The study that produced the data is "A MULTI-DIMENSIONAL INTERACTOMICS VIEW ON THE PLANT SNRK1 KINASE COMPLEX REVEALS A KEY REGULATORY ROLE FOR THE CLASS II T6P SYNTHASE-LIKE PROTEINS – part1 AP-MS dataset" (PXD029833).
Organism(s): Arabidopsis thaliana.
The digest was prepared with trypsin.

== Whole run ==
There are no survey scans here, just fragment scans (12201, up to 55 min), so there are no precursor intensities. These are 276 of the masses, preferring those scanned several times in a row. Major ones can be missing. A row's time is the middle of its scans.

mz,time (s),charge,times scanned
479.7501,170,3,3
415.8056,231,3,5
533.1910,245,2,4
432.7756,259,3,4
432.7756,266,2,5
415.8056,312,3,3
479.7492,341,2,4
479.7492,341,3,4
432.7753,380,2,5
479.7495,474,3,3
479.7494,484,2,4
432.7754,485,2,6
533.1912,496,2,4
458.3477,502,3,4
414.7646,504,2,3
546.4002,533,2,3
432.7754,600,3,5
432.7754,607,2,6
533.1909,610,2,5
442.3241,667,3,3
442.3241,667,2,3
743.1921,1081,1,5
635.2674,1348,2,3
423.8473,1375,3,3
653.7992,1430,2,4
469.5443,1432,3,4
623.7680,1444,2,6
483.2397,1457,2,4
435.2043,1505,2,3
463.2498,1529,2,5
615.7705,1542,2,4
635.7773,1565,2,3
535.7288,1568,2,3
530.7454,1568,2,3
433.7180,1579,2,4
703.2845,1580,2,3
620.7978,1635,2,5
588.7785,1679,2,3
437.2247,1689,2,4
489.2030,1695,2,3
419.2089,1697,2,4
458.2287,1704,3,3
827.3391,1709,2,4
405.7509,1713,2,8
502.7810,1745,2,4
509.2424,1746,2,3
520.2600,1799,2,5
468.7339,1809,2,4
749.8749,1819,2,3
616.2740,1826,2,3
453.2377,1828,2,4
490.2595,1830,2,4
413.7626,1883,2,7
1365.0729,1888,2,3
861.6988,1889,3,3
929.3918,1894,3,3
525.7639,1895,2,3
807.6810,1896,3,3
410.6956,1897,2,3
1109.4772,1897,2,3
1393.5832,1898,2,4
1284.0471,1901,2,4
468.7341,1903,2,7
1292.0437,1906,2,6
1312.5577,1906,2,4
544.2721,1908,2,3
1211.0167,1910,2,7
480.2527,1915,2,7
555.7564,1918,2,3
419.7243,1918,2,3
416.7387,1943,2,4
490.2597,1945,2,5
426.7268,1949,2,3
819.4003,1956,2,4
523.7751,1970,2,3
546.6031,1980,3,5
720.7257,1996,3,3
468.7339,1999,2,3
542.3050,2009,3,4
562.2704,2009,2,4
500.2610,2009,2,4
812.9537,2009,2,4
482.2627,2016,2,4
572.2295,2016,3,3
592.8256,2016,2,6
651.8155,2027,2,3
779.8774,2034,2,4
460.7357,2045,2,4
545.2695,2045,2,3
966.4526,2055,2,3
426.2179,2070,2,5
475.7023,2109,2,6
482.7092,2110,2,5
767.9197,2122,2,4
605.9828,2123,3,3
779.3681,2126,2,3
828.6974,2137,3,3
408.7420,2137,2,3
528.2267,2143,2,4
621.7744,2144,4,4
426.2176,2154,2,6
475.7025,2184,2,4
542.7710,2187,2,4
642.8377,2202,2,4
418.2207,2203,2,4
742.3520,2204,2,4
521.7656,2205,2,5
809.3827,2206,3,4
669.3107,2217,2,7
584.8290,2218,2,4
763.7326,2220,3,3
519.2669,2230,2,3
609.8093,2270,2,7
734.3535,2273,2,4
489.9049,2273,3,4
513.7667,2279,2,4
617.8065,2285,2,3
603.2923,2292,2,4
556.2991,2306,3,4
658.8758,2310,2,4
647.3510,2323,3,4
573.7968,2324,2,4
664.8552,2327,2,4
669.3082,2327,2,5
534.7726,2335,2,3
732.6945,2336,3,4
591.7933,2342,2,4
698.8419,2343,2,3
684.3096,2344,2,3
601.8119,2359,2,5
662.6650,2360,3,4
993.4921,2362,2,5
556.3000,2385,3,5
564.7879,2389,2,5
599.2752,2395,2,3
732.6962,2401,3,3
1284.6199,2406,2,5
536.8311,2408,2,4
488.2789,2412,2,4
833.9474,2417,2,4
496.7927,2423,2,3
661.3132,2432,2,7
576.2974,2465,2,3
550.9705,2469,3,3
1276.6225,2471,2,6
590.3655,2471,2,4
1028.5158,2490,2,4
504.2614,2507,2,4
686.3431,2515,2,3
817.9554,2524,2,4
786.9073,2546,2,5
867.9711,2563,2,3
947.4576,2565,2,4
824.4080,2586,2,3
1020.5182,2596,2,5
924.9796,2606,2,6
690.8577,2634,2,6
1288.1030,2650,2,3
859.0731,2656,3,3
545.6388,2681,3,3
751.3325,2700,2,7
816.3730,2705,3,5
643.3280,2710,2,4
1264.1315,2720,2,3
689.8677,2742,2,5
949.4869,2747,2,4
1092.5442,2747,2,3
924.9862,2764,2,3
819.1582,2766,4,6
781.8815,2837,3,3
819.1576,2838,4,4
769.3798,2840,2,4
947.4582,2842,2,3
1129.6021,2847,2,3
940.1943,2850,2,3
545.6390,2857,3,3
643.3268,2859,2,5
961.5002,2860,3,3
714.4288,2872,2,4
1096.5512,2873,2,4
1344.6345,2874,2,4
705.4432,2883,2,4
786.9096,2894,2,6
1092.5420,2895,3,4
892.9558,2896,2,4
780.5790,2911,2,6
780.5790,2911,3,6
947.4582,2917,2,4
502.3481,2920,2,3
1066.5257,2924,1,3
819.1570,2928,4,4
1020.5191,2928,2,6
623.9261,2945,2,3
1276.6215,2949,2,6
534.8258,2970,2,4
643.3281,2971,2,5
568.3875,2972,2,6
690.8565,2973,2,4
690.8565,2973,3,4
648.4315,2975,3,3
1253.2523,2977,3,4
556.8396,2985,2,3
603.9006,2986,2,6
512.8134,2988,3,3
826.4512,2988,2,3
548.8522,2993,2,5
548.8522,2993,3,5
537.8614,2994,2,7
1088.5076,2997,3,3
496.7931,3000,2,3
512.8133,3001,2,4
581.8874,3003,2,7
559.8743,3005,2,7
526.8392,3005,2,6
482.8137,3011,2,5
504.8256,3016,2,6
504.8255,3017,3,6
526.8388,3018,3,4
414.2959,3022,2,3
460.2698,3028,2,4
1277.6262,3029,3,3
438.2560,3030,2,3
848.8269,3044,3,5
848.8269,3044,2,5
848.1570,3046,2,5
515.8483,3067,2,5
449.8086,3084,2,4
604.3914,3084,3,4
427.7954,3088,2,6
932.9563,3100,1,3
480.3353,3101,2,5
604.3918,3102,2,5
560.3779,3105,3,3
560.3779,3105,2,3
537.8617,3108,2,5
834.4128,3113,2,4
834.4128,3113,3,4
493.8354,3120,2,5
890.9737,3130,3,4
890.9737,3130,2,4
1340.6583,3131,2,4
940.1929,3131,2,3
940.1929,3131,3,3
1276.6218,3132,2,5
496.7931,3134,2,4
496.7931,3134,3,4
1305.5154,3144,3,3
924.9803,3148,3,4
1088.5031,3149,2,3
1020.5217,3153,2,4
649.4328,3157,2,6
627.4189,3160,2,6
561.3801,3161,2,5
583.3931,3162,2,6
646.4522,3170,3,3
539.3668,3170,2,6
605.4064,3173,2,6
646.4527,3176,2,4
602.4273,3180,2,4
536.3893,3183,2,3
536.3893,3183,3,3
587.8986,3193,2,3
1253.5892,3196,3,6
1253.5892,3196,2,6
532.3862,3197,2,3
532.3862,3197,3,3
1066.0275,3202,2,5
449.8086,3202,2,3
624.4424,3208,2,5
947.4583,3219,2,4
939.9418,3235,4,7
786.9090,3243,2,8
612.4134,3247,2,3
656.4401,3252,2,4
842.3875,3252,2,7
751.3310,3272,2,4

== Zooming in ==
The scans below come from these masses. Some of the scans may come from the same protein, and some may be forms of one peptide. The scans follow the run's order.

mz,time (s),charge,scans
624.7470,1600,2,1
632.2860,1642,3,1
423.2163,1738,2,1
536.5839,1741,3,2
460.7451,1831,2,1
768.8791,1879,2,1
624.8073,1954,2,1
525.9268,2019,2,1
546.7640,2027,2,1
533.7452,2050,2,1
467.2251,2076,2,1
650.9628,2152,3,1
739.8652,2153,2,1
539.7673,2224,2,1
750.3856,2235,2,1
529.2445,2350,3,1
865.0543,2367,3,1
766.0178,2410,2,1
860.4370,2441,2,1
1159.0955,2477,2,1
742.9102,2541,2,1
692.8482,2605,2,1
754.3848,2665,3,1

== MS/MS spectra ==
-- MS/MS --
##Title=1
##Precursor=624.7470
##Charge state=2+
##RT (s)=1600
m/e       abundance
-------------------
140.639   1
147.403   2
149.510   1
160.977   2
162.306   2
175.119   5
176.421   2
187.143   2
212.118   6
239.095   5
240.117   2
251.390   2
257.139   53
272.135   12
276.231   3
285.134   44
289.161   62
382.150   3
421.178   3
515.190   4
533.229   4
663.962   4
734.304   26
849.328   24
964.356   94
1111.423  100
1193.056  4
Ion assignments: 1111.423 [y9] | 964.356 [y8] | 289.161 [y2] | 257.139 [a2] | 285.134 [b2] | 734.304 [y6] | 849.328 [y7] | 272.135 [y2-NH3] | 175.119 [y1] | 533.229 [y4] | 515.190 [b4] | 382.150 [b3-H2O]
Proposed sequence: HFDDNSEDNR [99%]
Source protein: Protein CHROMATIN REMODELING 24 (CHR24, Q8W103)

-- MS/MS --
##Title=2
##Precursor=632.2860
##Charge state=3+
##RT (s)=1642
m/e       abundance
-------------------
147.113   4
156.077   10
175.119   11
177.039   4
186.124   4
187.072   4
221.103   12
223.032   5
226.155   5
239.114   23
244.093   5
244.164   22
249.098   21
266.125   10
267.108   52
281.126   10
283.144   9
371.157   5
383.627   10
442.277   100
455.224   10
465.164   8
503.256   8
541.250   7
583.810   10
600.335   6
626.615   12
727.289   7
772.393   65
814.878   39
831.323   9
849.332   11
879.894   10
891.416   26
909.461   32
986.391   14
Ion assignments: 442.277 [y4] | 772.393 [y7] | 267.108 [b2] | 814.878 [y15^2+] | 909.461 [y8] | 239.114 [a2] | 249.098 [b2-H2O] | 986.391 [b9] | 626.615 [p-NH3^3+] | 849.332 [b8] | 175.119 [y1] | 455.224 [y8^2+] | 831.323 [b8-H2O] | 727.289 [b13^2+] | 244.093 [int. QN[Deamidated]]
Proposed sequence: HESSSYSAHHSQN[Deamidated]GPIR [90%]
Source protein: Uncharacterized protein F15G16.80 (F15G16.80, Q9M369)

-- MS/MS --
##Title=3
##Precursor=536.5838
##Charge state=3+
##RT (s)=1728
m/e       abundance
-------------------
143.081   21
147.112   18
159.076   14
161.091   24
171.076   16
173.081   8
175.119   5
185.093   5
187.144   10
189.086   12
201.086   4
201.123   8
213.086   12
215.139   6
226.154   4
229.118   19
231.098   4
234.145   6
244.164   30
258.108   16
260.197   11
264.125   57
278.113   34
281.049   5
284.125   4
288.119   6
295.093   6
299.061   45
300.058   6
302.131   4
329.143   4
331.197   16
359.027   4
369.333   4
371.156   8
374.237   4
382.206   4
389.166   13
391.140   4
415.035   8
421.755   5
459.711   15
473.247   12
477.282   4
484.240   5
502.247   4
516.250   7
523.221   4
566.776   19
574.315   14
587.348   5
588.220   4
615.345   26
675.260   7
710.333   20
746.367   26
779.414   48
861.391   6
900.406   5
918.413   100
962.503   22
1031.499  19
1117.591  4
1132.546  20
Ion assignments: 918.413 [y9] | 244.164 [y2] | 746.367 [y7] | 161.091 [a2] | 1132.546 [y11] | 710.333 [y14^2+] | 566.776 [y11^2+] | 1031.499 [y10] | 147.112 [y1] | 331.197 [y3] | 171.076 [b2-H2O] | 258.108 [b3-H2O] | 459.711 [y9^2+] | 159.076 [int. SA] | 574.315 [y5] | 389.166 [int. TSAE] | 189.086 [b2] | 213.086 [int. ET-H2O] | 187.144 [int. TI-CO] | 516.250 [y10^2+] | 215.139 [int. TI] | 861.391 [y8] | 288.119 [int. SAE] | 185.093 [int. SP] | 900.406 [y9-H2O] | 231.098 [int. ET] | 226.154 [y2-H2O] | 201.086 [int. AE] | 329.143 [b4-H2O]
Proposed sequence: STSAETIGDGDKDSPK [99%]
Source protein: La-related protein 1A (LARP1A, Q940X9)

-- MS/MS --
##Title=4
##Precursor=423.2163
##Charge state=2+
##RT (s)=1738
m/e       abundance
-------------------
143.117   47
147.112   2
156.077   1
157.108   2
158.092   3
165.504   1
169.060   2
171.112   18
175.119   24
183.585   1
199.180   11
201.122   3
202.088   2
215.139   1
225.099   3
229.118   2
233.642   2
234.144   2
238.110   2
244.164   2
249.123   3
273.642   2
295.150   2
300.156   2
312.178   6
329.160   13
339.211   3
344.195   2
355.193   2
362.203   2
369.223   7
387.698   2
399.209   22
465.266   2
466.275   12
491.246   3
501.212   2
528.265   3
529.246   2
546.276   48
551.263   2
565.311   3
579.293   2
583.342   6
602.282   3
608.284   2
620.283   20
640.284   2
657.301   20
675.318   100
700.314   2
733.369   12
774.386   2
Ion assignments: 675.318 [y5] | 546.276 [y4] | 143.117 [a2] | 175.119 [y1] | 399.209 [y3] | 171.112 [b2] | 329.160 [y5-H2O^2+] | 312.178 [y2] | 225.099 [int. SH] | 201.122 [int. VE-CO] | 528.265 [y4-H2O] | 158.092 [y1-NH3] | 774.386 [y6] | 387.698 [y6^2+] | 273.642 [y4^2+] | 229.118 [int. VE] | 157.108 [y1-H2O] | 300.156 [b3] | 295.150 [y2-NH3] | 529.246 [y4-NH3]
Proposed sequence: AVEFSHR [99%]
Source protein: rRNA 2'-O-methyltransferase fibrillarin 2 (FIB2, Q94AH9) (or a close relative)

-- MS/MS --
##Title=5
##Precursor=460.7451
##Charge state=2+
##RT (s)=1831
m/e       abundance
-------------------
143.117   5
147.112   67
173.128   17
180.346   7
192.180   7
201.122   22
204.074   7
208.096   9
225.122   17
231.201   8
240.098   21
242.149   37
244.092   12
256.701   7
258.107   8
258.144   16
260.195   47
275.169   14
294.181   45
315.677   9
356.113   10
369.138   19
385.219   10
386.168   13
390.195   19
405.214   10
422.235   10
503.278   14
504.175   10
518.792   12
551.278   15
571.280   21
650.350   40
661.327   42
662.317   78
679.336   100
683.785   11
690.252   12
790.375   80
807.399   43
Ion assignments: 679.336 [y5] | 790.375 [y6-NH3] | 662.317 [y5-NH3] | 147.112 [y1] | 294.181 [y2] | 807.399 [y6] | 661.327 [y5-H2O] | 242.149 [b2] | 240.098 [int. QE-H2O] | 225.122 [b2-NH3] | 551.278 [y4] | 386.168 [int. QQE] | 422.235 [y3] | 405.214 [y3-NH3] | 258.107 [int. QE]
Proposed sequence: LQQEQFK [99%]
Source protein: rRNA 2'-O-methyltransferase fibrillarin 2 (FIB2, Q94AH9) (or a close relative)

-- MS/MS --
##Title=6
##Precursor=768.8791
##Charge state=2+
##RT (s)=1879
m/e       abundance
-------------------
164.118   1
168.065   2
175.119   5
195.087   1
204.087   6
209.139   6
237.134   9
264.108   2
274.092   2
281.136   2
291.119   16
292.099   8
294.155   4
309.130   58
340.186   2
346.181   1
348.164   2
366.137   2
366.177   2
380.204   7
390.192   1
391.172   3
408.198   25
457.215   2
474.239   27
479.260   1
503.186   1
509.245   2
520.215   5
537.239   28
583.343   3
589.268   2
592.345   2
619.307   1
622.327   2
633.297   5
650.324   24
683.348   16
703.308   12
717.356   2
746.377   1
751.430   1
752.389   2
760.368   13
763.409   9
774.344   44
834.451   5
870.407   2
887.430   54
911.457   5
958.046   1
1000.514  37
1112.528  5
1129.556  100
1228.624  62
Ion assignments: 1129.556 [y10] | 1228.624 [y11] | 309.130 [b3] | 887.430 [y8] | 774.344 [y7] | 1000.514 [y9] | 537.239 [b5] | 474.239 [y4] | 408.198 [b4] | 650.324 [b6] | 291.119 [b3-H2O] | 683.348 [y12^2+] | 760.368 [p-NH3^2+] | 703.308 [y6] | 237.134 [int. HV] | 763.409 [b7] | 292.099 [b3-NH3] | 380.204 [a4] | 209.139 [int. HV-CO] | 633.297 [b6-NH3] | 520.215 [b5-NH3] | 834.451 [b8] | 175.119 [y1] | 1112.528 [y10-NH3] | 294.155 [int. GHV] | 391.172 [b4-NH3] | 281.136 [a3] | 457.215 [y4-NH3] | 589.268 [y5] | 870.407 [y8-NH3] | 509.245 [a5] | 366.177 [int. HVE] | 622.327 [a6] | 348.164 [int. HVE-H2O] | 390.192 [b4-H2O] | 746.377 [b7-NH3] | 195.087 [int. GH] | 479.260 [int. HVEI] | 346.181 [y3]
Proposed sequence: NGHVEIIANDQGNR [99%]
Source protein: Heat shock 70 kDa protein BIP1 (BIP1, Q9LKR3) (or a close relative)

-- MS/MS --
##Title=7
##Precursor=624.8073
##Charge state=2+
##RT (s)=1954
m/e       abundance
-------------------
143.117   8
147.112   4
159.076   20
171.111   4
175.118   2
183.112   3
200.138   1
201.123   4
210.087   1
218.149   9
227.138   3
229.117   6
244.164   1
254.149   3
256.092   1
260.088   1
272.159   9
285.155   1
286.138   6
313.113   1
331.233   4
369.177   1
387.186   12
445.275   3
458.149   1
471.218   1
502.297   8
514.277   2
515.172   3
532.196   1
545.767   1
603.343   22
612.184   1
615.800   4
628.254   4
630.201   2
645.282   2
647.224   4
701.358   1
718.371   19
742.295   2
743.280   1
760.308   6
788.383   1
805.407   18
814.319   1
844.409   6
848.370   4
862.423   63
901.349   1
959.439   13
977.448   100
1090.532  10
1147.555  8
Ion assignments: 977.448 [y10] | 862.423 [y9] | 603.343 [y6] | 159.076 [b2] | 718.371 [y7] | 805.407 [y8] | 959.439 [y10-H2O] | 387.186 [b4] | 1090.532 [y11] | 272.159 [b3] | 218.149 [y2] | 502.297 [y5] | 1147.555 [y12] | 143.117 [int. GL-CO] | 286.138 [int. GLD] | 229.117 [int. LD] | 844.409 [y9-H2O] | 628.254 [b7-H2O] | 201.123 [y2-NH3] | 171.111 [int. GL] | 615.800 [p-H2O^2+] | 331.233 [y3] | 147.112 [y1] | 445.275 [y4] | 254.149 [b3-H2O] | 545.767 [y11^2+] | 369.177 [b4-H2O] | 285.155 [int. GNI] | 200.138 [y2-H2O] | 901.349 [b10-NH3] | 260.088 [int. DGS] | 244.164 [a3]
Proposed sequence: TGLDGSDTGNIAK [99%]
Source protein: NUFIP (AXX17_At5g18230, A0A178UB40)

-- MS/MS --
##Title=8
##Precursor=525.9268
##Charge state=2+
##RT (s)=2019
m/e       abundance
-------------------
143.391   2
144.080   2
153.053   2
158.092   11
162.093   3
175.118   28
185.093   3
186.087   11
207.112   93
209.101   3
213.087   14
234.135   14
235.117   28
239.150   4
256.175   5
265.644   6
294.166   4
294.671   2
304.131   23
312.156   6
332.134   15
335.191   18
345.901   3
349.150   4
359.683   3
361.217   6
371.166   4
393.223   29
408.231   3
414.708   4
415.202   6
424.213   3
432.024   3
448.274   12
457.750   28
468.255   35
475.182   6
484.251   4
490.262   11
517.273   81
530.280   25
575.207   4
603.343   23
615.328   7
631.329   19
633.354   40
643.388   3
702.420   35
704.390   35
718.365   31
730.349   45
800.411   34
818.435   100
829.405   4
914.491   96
Ion assignments: none made
Proposed sequence: unassigned

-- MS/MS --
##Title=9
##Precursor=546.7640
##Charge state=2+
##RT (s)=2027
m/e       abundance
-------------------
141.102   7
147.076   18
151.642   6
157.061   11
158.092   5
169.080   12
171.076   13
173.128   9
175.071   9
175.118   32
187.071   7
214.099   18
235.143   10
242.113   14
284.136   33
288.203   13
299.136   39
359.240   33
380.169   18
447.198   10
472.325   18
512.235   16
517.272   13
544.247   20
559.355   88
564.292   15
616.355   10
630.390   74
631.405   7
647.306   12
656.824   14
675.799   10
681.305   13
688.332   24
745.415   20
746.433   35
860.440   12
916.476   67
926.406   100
Ion assignments: none made
Proposed sequence: not identified

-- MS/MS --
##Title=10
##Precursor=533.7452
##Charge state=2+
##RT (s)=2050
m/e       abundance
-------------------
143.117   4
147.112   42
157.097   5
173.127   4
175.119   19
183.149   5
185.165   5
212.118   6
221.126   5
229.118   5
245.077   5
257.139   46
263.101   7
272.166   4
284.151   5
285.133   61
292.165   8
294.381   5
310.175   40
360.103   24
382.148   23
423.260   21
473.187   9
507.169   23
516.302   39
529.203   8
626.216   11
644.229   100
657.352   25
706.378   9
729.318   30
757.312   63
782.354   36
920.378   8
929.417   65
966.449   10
Ion assignments: 644.229 [b5] | 929.417 [y7] | 757.312 [b6] | 285.133 [b2] | 257.139 [a2] | 147.112 [y1] | 310.175 [y2] | 782.354 [y6] | 729.318 [a6] | 360.103 [int. DED] | 507.169 [int. FDED] | 382.148 [b3-H2O] | 423.260 [y3] | 626.216 [b5-H2O] | 473.187 [int. DEDL] | 920.378 [b7] | 529.203 [b4] | 292.165 [y2-H2O] | 263.101 [int. FD] | 245.077 [int. DE] | 229.118 [int. DL]
Proposed sequence: HFDEDLYK [99%]
Source protein: La-related protein 1A (LARP1A, Q940X9)

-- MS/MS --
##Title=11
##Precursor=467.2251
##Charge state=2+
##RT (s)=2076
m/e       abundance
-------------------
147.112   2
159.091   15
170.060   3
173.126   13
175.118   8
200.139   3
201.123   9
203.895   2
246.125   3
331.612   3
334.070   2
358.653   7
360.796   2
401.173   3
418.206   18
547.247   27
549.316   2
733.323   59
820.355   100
Ion assignments: 820.355 [y6] | 733.323 [y5] | 547.247 [y4] | 418.206 [y3] | 159.091 [imm W] | 173.126 [a2] | 201.123 [b2] | 175.118 [y1] | 358.653 [y5-NH3^2+] | 401.173 [y3-NH3]
Proposed sequence: ISWENER [99%]
Source protein: P-loop containing nucleoside triphosphate hydrolases superfamily protein (MQB2.8, F4K7T1)

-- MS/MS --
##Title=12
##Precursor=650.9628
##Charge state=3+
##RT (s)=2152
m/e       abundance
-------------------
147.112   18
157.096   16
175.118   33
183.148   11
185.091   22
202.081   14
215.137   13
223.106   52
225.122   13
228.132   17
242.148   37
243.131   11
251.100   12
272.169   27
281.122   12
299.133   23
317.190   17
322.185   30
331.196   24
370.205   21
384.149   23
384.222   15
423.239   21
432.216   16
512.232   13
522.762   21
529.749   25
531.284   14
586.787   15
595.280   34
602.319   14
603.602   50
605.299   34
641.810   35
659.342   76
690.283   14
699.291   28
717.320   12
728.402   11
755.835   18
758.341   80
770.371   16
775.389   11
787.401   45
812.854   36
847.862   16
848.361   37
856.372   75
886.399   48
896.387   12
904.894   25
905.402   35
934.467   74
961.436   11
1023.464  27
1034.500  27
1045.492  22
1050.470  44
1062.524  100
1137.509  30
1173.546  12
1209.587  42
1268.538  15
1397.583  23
Ion assignments: 758.341 [y6] | 856.372 [y14^2+] | 603.602 [y15^3+] | 886.399 [y7] | 812.854 [y13^2+] | 905.402 [y15^2+ M+1] | 595.280 [y5] | 175.118 [y1] | 322.185 [y2] | 1137.509 [y9] | 699.291 [y11^2+] | 1023.464 [y8] | 904.894 [y15^2+] | 1397.583 [y11] | 299.133 [int. PSN] | 755.835 [y12^2+] | 847.862 [y14-NH3^2+] | 1268.538 [y10] | 690.283 [y11-H2O^2+] | 512.232 [y8^2+] | 896.387 [y15-NH3^2+] | 281.122 [int. PSN-H2O]
Proposed sequence: AAPSNIEMNHQYGSEFR [99%]
Source protein: P-loop containing nucleoside triphosphate hydrolases superfamily protein (MQB2.8, F4K7T1)

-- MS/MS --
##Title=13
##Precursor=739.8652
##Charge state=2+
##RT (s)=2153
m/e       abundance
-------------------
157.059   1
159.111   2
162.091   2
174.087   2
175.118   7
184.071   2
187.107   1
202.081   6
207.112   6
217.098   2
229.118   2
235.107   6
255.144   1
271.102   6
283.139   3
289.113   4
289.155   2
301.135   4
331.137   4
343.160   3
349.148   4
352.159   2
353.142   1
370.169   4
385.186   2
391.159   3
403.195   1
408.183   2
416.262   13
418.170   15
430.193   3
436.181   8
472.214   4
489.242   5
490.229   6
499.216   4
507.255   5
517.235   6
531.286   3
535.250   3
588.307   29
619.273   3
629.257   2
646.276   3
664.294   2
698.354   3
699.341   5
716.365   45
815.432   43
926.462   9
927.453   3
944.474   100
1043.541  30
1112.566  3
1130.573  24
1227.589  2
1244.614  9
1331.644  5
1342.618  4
Ion assignments: 944.474 [y8] | 716.365 [y6] | 815.432 [y7] | 1043.541 [y9] | 588.307 [y5] | 1130.573 [y10] | 418.170 [b4-H2O] | 416.262 [y3] | 926.462 [y8-H2O] | 1244.614 [y11] | 436.181 [b4] | 175.118 [y1] | 207.112 [a2] | 235.107 [b2] | 517.235 [b5-H2O] | 271.102 [int. SNS-H2O] | 202.081 [int. SN] | 699.341 [y6-NH3] | 1331.644 [y12] | 507.255 [a5] | 349.148 [b3] | 331.137 [b3-H2O] | 289.113 [int. SNS] | 927.453 [y8-NH3] | 531.286 [y4] | 698.354 [y6-H2O] | 535.250 [b5] | 430.193 [int. NSVE] | 646.276 [b6-H2O] | 1112.566 [y10-H2O] | 184.071 [int. SN-H2O] | 1227.589 [y11-NH3] | 664.294 [b6] | 159.111 [int. SV-CO] | 229.118 [int. VE] | 174.087 [int. SN-CO] | 408.183 [a4] | 217.098 [b2-H2O] | 187.107 [int. SV]
Proposed sequence: FSNSVEVQGDQIR [99%]
Source protein: La-related protein 1A (LARP1A, Q940X9)

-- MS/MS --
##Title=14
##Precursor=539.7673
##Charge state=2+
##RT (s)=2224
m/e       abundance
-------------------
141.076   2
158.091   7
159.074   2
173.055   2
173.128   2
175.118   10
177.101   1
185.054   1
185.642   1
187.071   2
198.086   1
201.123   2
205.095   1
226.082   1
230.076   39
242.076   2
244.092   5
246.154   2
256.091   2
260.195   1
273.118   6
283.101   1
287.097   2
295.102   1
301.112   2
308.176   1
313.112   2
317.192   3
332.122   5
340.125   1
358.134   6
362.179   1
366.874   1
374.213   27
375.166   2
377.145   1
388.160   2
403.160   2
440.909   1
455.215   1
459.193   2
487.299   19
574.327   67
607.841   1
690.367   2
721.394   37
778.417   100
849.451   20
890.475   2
Ion assignments: 778.417 [y8] | 574.327 [y6] | 230.076 [b3] | 721.394 [y7] | 374.213 [y4] | 849.451 [y9] | 487.299 [y5] | 175.118 [y1] | 158.091 [y1-NH3] | 273.118 [a4] | 358.134 [b5] | 244.092 [int. GDA] | 317.192 [y3] | 159.074 [int. DA-CO] | 201.123 [int. SI] | 173.128 [int. SI-CO] | 187.071 [int. DA] | 173.055 [int. GD] | 301.112 [b4] | 246.154 [y2] | 340.125 [b5-H2O] | 177.101 [int. GF-CO] | 205.095 [int. GF] | 283.101 [b4-H2O]
Proposed sequence: GGDAGFSIGAAR [99%]
Source protein: P-loop containing nucleoside triphosphate hydrolases superfamily protein (MQB2.8, F4K7T1)

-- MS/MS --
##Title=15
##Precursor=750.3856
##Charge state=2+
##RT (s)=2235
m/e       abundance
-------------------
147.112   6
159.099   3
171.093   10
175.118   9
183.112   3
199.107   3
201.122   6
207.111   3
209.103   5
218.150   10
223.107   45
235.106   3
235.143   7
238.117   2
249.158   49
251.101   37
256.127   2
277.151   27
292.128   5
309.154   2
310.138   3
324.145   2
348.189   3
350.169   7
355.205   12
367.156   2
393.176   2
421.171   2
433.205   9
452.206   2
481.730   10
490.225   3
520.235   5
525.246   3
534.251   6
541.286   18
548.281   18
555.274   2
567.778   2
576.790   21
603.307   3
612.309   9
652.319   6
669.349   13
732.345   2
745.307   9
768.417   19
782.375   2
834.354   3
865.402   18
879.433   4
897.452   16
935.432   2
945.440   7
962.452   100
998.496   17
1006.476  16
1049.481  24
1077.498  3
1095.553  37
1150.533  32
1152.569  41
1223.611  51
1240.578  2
Ion assignments: 1223.611 [y11] | 249.158 [a2] | 1152.569 [y10] | 1095.553 [y9] | 277.151 [b2] | 576.790 [y10^2+] | 768.417 [y6] | 548.281 [y9^2+] | 541.286 [y4] | 998.496 [y8] | 897.452 [y7] | 669.349 [y5] | 355.205 [y3] | 218.150 [y2] | 612.309 [y11^2+] | 201.122 [y2-NH3] | 652.319 [y5-NH3] | 147.112 [y1] | 209.103 [int. HA] | 292.128 [int. YAG] | 879.433 [y7-H2O] | 207.111 [int. YA-CO] | 199.107 [int. PT] | 603.307 [b6] | 348.189 [b3] | 235.106 [int. YA] | 732.345 [b7] | 555.274 [int. PTEVQ] | 324.145 [int. WH] | 567.778 [y10-H2O^2+] | 238.117 [int. GPT-H2O] | 256.127 [int. GPT]
Proposed sequence: LYAGPTEVQWHAK [99%]
Source protein: ATP sulfurylase 4, chloroplastic (APS4, Q9S7D8) (or a close relative)

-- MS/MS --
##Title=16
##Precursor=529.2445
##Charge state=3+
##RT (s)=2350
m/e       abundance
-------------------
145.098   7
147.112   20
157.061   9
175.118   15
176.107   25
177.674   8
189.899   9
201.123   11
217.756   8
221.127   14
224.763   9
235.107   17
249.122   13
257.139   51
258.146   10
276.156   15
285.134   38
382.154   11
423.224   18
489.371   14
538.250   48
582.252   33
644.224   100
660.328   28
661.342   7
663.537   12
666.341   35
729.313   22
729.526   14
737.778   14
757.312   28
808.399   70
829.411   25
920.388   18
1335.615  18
Compared with scan 10, this peptide measures about 519.24 Da heavier. Recurring here: scan 10's b2, b5, b6, b7 and y1. Shifted by that mass: that scan's y2 to 829.411 (y6 here).
Ion assignments: 644.224 [b5] | 257.139 [a2] | 538.250 [y4] | 285.134 [b2] | 666.341 [y5] | 582.252 [b9^2+] | 757.312 [b6] | 829.411 [y6] | 147.112 [y1] | 920.388 [b7] | 423.224 [y3] | 276.156 [y2] | 382.154 [b3-H2O] | 258.146 [y2-H2O]
Proposed sequence: HFDEDLYKDFEK [99%]
Source protein: La-related protein 1A (LARP1A, Q940X9)

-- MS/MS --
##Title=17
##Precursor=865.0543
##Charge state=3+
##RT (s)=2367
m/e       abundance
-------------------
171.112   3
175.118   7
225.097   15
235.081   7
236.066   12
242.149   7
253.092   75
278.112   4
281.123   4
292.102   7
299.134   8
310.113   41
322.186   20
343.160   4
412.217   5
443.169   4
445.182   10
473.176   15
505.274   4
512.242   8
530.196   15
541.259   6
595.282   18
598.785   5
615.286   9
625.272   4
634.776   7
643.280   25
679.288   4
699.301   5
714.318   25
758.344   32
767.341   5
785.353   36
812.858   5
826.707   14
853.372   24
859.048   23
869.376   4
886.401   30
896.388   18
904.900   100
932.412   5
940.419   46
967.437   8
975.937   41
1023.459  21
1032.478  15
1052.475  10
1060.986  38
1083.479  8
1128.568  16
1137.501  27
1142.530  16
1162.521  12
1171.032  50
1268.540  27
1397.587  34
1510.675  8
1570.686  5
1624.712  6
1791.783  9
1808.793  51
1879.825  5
Compared with scan 12, the neutral mass is about 642.27 Da heavier. Shared peaks include scan 12's y7, y8, y9, y10, y11, y11^2+, y13^2+ and y15^2+.
Ion assignments: 904.900 [y15^2+] | 253.092 [b2] | 1808.793 [y15] | 1171.032 [y21^2+] | 940.419 [y16^2+] | 310.113 [b3] | 975.937 [y17^2+] | 1060.986 [y19^2+] | 785.353 [b8] | 1397.587 [y11] | 758.344 [y6] | 886.401 [y7] | 1268.540 [y10] | 1137.501 [y9] | 714.318 [b7] | 643.280 [b6] | 859.048 [p-H2O^3+] | 1023.459 [y8] | 322.186 [y2] | 896.388 [y15-NH3^2+] | 595.282 [y5] | 1142.530 [y20^2+] | 473.176 [b4] | 530.196 [b5] | 1032.478 [y18^2+] | 225.097 [a2] | 826.707 [y22^3+] | 1162.521 [y21-NH3^2+] | 1052.475 [y19-NH3^2+] | 445.182 [a4] | 615.286 [a6] | 299.134 [int. PSN] | 1510.675 [y12] | 1083.479 [b11] | 175.118 [y1] | 242.149 [int. GLA] | 292.102 [b3-H2O] | 235.081 [b2-H2O] | 634.776 [y10^2+] | 541.259 [int. PSNIE] | 1624.712 [y13] | 1570.686 [b15] | 812.858 [y13^2+] | 1879.825 [y16] | 699.301 [y11^2+] | 598.785 [b12^2+] | 767.341 [b8-H2O] | 412.217 [int. PSNI] | 869.376 [y7-NH3] | 278.112 [int. GYG] | 625.272 [b6-H2O] | 281.123 [int. PSN-H2O] | 171.112 [int. GL]
Proposed sequence: DHGYGLAAPSNIEMNHQYGSEFR [99%]
Source protein: P-loop containing nucleoside triphosphate hydrolases superfamily protein (MQB2.8, F4K7T1)

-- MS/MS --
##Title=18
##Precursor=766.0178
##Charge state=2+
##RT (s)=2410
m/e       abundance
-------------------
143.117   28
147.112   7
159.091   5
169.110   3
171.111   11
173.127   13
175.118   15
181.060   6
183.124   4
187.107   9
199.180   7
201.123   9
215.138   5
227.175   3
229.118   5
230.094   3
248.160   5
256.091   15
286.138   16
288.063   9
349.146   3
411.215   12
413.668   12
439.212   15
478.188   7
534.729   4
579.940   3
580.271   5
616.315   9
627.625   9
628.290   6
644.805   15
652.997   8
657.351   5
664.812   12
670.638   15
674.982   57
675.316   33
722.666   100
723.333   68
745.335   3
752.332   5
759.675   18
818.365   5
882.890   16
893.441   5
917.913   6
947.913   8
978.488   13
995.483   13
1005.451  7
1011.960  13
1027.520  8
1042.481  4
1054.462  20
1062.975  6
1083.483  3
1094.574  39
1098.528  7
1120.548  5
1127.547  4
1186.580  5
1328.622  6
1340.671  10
Ion assignments: none made
Proposed sequence: unknown

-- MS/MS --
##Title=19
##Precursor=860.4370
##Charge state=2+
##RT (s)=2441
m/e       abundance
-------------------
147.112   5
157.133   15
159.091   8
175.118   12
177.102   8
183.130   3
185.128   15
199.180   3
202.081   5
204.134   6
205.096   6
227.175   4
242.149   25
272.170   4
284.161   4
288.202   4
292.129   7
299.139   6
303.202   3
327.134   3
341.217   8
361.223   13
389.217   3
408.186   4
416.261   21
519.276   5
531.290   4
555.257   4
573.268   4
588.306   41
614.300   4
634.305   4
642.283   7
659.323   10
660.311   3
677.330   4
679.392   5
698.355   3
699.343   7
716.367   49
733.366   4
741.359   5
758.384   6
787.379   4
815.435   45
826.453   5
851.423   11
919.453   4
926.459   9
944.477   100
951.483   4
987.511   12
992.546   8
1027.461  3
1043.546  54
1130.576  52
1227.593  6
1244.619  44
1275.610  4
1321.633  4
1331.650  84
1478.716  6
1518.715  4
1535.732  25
Relative to scan 13, the neutral mass is about 241.14 Da heavier. Shared peaks include that scan's y5, y6, y7, y8, y9, y10, y11 and y12. Moved by the same mass: scan 13's b4 to 677.330 (b7 here).
Ion assignments: 944.477 [y8] | 1331.650 [y12] | 1043.546 [y9] | 1130.576 [y10] | 716.367 [y6] | 815.435 [y7] | 1244.619 [y11] | 588.306 [y5] | 242.149 [b3] | 1535.732 [y14] | 416.261 [y3] | 185.128 [b2] | 157.133 [a2] | 361.223 [a4] | 175.118 [y1] | 851.423 [p-H2O^2+] | 926.459 [y8-H2O] | 177.102 [int. GF-CO] | 699.343 [y6-NH3] | 292.129 [int. GFS] | 1478.716 [y13] | 1227.593 [y11-NH3] | 205.096 [int. GF] | 758.384 [b8-H2O] | 202.081 [int. SN] | 1518.715 [y14-NH3] | 677.330 [b7] | 531.290 [y4] | 573.268 [b6-NH3] | 288.202 [y2] | 614.300 [y11-NH3^2+] | 698.355 [y6-H2O] | 389.217 [b4]
Proposed sequence: ALGFSNSVEVQGDQIR [99%]
Source protein: La-related protein 1A (LARP1A, Q940X9)

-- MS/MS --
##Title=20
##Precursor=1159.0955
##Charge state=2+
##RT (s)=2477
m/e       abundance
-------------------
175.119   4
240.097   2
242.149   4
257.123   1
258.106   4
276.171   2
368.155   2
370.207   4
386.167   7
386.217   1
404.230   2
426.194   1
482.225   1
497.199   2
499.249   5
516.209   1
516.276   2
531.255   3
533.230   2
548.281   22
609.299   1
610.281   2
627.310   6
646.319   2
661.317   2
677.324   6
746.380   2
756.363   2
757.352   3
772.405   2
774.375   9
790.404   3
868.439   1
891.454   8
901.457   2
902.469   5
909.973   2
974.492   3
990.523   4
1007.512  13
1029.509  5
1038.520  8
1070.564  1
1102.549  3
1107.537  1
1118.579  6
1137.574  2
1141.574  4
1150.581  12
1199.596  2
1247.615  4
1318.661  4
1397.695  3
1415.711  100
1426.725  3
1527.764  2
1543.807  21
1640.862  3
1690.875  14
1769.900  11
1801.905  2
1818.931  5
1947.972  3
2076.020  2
Compared with scan 5, this peptide measures about 1396.70 Da heavier. Shared peaks include that scan's b2. Shifted by that mass: scan 5's y1 to 1543.807 (y13 here), y2 to 1690.875 (y14 here), y3 to 1818.931 (y15 here), y4 to 1947.972 (y16 here), y5 to 2076.020 (y17 here).
Ion assignments: 1415.711 [y12] | 548.281 [y4] | 1543.807 [y13] | 1690.875 [y14] | 1007.512 [b17^2+] | 1150.581 [p-NH3^2+] | 1769.900 [b15] | 774.375 [b6] | 1038.520 [y17^2+] | 891.454 [y7] | 386.167 [int. QQE] | 1118.579 [y9] | 677.324 [y5] | 627.310 [b5] | 902.469 [b7] | 1818.931 [y15] | 1029.509 [y17-H2O^2+] | 499.249 [b4] | 242.149 [b2] | 370.207 [b3] | 1247.615 [y10] | 175.119 [y1] | 1318.661 [y11] | 258.106 [int. QE] | 990.523 [y8] | 1947.972 [y16] | 1102.549 [y18^2+] | 1640.862 [b14] | 974.492 [y16^2+] | 1426.725 [b12] | 790.404 [y6] | 757.352 [b6-NH3] | 1397.695 [y12-H2O] | 531.255 [y4-NH3] | 901.457 [y15-NH3^2+] | 772.405 [y13^2+] | 909.973 [y15^2+] | 240.097 [int. QE-H2O] | 610.281 [b5-NH3] | 1801.905 [y15-NH3] | 1199.596 [b10] | 276.171 [int. FK] | 2076.020 [y17] | 533.230 [int. QEQF] | 368.155 [int. QQE-H2O] | 1527.764 [b13] | 756.363 [b6-H2O] | 404.230 [int. QFK] | 746.380 [a6] | 1070.564 [b9] | 257.123 [int. QQ] | 482.225 [b4-NH3] | 609.299 [b5-H2O] | 426.194 [int. PAEQ]
Proposed sequence: LQQEQFKPAEQVTLEPFER [99%]
Source protein: rRNA 2'-O-methyltransferase fibrillarin 2 (FIB2, Q94AH9) (or a close relative)

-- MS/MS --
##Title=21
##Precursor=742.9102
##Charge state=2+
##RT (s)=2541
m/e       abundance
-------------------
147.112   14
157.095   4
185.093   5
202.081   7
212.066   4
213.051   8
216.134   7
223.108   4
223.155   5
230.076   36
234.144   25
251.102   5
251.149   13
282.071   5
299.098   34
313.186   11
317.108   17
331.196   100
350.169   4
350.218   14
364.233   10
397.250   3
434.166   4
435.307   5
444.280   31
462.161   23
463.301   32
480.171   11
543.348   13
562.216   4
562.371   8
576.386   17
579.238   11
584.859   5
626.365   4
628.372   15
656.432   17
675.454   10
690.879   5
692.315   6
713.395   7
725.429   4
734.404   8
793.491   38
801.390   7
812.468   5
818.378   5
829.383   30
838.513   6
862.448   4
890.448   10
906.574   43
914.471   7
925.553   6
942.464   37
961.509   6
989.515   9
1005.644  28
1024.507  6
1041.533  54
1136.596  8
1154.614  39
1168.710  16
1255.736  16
Ion assignments: 331.196 [y3] | 1041.533 [b9] | 906.574 [y8] | 1154.614 [b10] | 793.491 [y7] | 942.464 [b8] | 230.076 [b2] | 299.098 [b3-H2O] | 463.301 [int. VLHL] | 444.280 [y4] | 829.383 [b7] | 1005.644 [y9] | 234.144 [y2] | 462.161 [b4-H2O] | 656.432 [y6] | 317.108 [b3] | 1255.736 [y11] | 1168.710 [y10] | 628.372 [y11^2+] | 350.218 [int. VLH] | 147.112 [y1] | 543.348 [y5] | 251.149 [int. LH] | 313.186 [y3-H2O] | 480.171 [b4] | 579.238 [b5] | 364.233 [int. LHL] | 1136.596 [b10-H2O] | 213.051 [b2-NH3] | 202.081 [a2] | 801.390 [a7] | 914.471 [a8] | 216.134 [y2-H2O] | 1024.507 [b9-NH3] | 251.102 [int. SY] | 185.093 [int. PS] | 584.859 [y10^2+] | 223.155 [int. LH-CO] | 157.095 [int. PS-CO] | 223.108 [int. SY-CO] | 562.216 [b5-NH3] | 350.169 [int. SYV] | 212.066 [b2-H2O] | 397.250 [y7^2+]
Proposed sequence: NDSYVLHLVLPSK [99%]
Source protein: 26S proteasome regulatory subunit 8 homolog A (RPT6A, Q9C5U3) (or a close relative)

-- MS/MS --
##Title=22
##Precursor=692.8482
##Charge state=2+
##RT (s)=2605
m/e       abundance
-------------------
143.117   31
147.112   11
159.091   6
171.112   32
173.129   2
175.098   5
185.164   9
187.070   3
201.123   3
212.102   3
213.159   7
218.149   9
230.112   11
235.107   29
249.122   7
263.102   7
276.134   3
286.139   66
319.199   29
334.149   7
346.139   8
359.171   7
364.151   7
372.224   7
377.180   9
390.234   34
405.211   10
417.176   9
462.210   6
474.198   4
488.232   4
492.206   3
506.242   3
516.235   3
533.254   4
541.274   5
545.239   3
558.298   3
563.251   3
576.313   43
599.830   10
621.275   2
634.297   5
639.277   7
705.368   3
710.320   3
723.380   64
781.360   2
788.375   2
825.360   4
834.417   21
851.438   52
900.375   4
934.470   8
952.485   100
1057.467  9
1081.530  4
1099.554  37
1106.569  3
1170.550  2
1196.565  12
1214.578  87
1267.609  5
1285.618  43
Ion assignments: 952.485 [y8] | 1214.578 [y10] | 286.139 [b3] | 723.380 [y6] | 851.438 [y7] | 576.313 [y5] | 1285.618 [y11] | 1099.554 [y9] | 390.234 [y4] | 171.112 [b2] | 143.117 [a2] | 319.199 [y3] | 235.107 [int. DF-CO] | 834.417 [y7-NH3] | 1196.565 [y10-H2O] | 230.112 [int. TQ] | 147.112 [y1] | 377.180 [int. FTQ] | 218.149 [y2] | 346.139 [int. DFT-H2O] | 934.470 [y8-H2O] | 359.171 [int. WAT] | 263.102 [int. DF] | 372.224 [y4-H2O] | 249.122 [int. FT] | 364.151 [int. DFT] | 159.091 [imm W] | 462.210 [int. QFW] | 541.274 [y9-H2O^2+] | 1267.609 [y11-H2O] | 276.134 [int. QF] | 705.368 [y6-H2O] | 492.206 [int. DFTQ] | 506.242 [int. FWAT] | 187.070 [int. AD] | 201.123 [y2-NH3] | 558.298 [y5-H2O] | 212.102 [int. TQ-H2O]
Proposed sequence: VADFTQFWATAK [99%]
Source protein: P-loop containing nucleoside triphosphate hydrolases superfamily protein (MQB2.8, F4K7T1)

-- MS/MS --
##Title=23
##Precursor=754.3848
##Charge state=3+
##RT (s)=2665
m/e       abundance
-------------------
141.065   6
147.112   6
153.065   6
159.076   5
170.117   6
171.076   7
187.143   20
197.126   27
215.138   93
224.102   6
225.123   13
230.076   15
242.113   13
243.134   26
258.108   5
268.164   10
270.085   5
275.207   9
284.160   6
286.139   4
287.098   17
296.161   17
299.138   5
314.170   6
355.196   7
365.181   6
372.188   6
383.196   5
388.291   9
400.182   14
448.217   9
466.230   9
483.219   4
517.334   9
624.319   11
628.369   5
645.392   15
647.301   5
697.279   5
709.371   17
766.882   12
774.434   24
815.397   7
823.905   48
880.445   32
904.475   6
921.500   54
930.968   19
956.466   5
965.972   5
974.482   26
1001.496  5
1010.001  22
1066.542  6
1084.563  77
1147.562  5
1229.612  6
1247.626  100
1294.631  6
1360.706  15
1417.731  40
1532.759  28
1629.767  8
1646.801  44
Ion assignments: 1247.626 [y9] | 215.138 [a2] | 1084.563 [y8] | 921.500 [y7] | 823.905 [y13^2+] | 1646.801 [y13] | 1417.731 [y11] | 880.445 [y14^2+] | 1532.759 [y12] | 243.134 [b2] | 974.482 [y16^2+] | 774.434 [y6] | 1010.001 [y17^2+] | 930.968 [y15^2+] | 296.161 [b3-H2O] | 287.098 [int. NDG] | 709.371 [y11^2+] | 645.392 [y5] | 230.076 [int. ND] | 1360.706 [y10] | 400.182 [int. INDG] | 225.123 [b2-H2O] | 766.882 [y12^2+] | 624.319 [y9^2+] | 275.207 [y2] | 388.291 [y3] | 517.334 [y4] | 1629.767 [y13-NH3] | 815.397 [y13-NH3^2+] | 147.112 [y1] | 141.065 [int. AS-H2O] | 1066.542 [y18^2+] | 904.475 [y7-NH3] | 1229.612 [y9-H2O] | 314.170 [b3] | 1001.496 [y17-NH3^2+] | 159.076 [int. AS] | 258.108 [int. EQ] | 628.369 [y5-NH3] | 965.972 [y16-NH3^2+] | 286.139 [int. DGL]
Proposed sequence: ELASTINDGLYYFEQELKK [99%]
Source protein: La-related protein 1A (LARP1A, Q940X9)

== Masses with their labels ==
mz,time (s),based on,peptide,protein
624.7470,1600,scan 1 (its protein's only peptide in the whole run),HFDDNSEDNR,CHR24 (rests on one peptide)
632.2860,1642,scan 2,HESSSYSAHHSQN[Deamidated]GPIR,F15G16.80
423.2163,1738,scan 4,AVEFSHR,FIB2 (or a close relative)
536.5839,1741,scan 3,STSAETIGDGDKDSPK,LARP1A
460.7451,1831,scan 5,LQQEQFK,FIB2 (or a close relative)
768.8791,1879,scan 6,NGHVEIIANDQGNR,BIP1 (or a close relative)
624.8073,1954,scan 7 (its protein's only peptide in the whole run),TGLDGSDTGNIAK,NUFIP (A0A178UB40) (rests on one peptide)
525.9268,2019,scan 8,unlabelled,-
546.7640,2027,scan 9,unlabelled,-
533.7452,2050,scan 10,HFDEDLYK,LARP1A
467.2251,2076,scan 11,ISWENER,MQB2.8
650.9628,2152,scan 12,AAPSNIEMNHQYGSEFR,MQB2.8
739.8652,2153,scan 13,FSNSVEVQGDQIR,LARP1A
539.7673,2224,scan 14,GGDAGFSIGAAR,MQB2.8
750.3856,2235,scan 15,LYAGPTEVQWHAK,APS4 (or a close relative)
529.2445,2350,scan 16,HFDEDLYKDFEK,LARP1A
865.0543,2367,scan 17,DHGYGLAAPSNIEMNHQYGSEFR,MQB2.8
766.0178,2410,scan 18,unlabelled,-
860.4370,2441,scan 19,ALGFSNSVEVQGDQIR,LARP1A
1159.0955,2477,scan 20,LQQEQFKPAEQVTLEPFER,FIB2 (or a close relative)
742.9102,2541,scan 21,NDSYVLHLVLPSK,RPT6A (or a close relative)
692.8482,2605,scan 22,VADFTQFWATAK,MQB2.8
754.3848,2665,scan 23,ELASTINDGLYYFEQELKK,LARP1A

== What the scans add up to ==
- Scans 3, 10, 13, 16, 19 and 23: 6 peptides of La-related protein 1A (LARP1A, Q940X9). These scans cover residues 335-350, 365-380, 509-527 and 750-761 of its 826 residues.
- Scans 4, 5 and 20: 3 peptides of rRNA 2'-O-methyltransferase fibrillarin 2 (FIB2, Q94AH9). These scans cover residues 184-190 and 281-299 of its 320 residues. Each could also come from a close relative.
- Scans 11, 12, 14, 17 and 22: 5 peptides of P-loop containing nucleoside triphosphate hydrolases superfamily protein (MQB2.8, F4K7T1). These scans cover residues 135-141, 148-170, 404-415 and 580-591 of its 661 residues.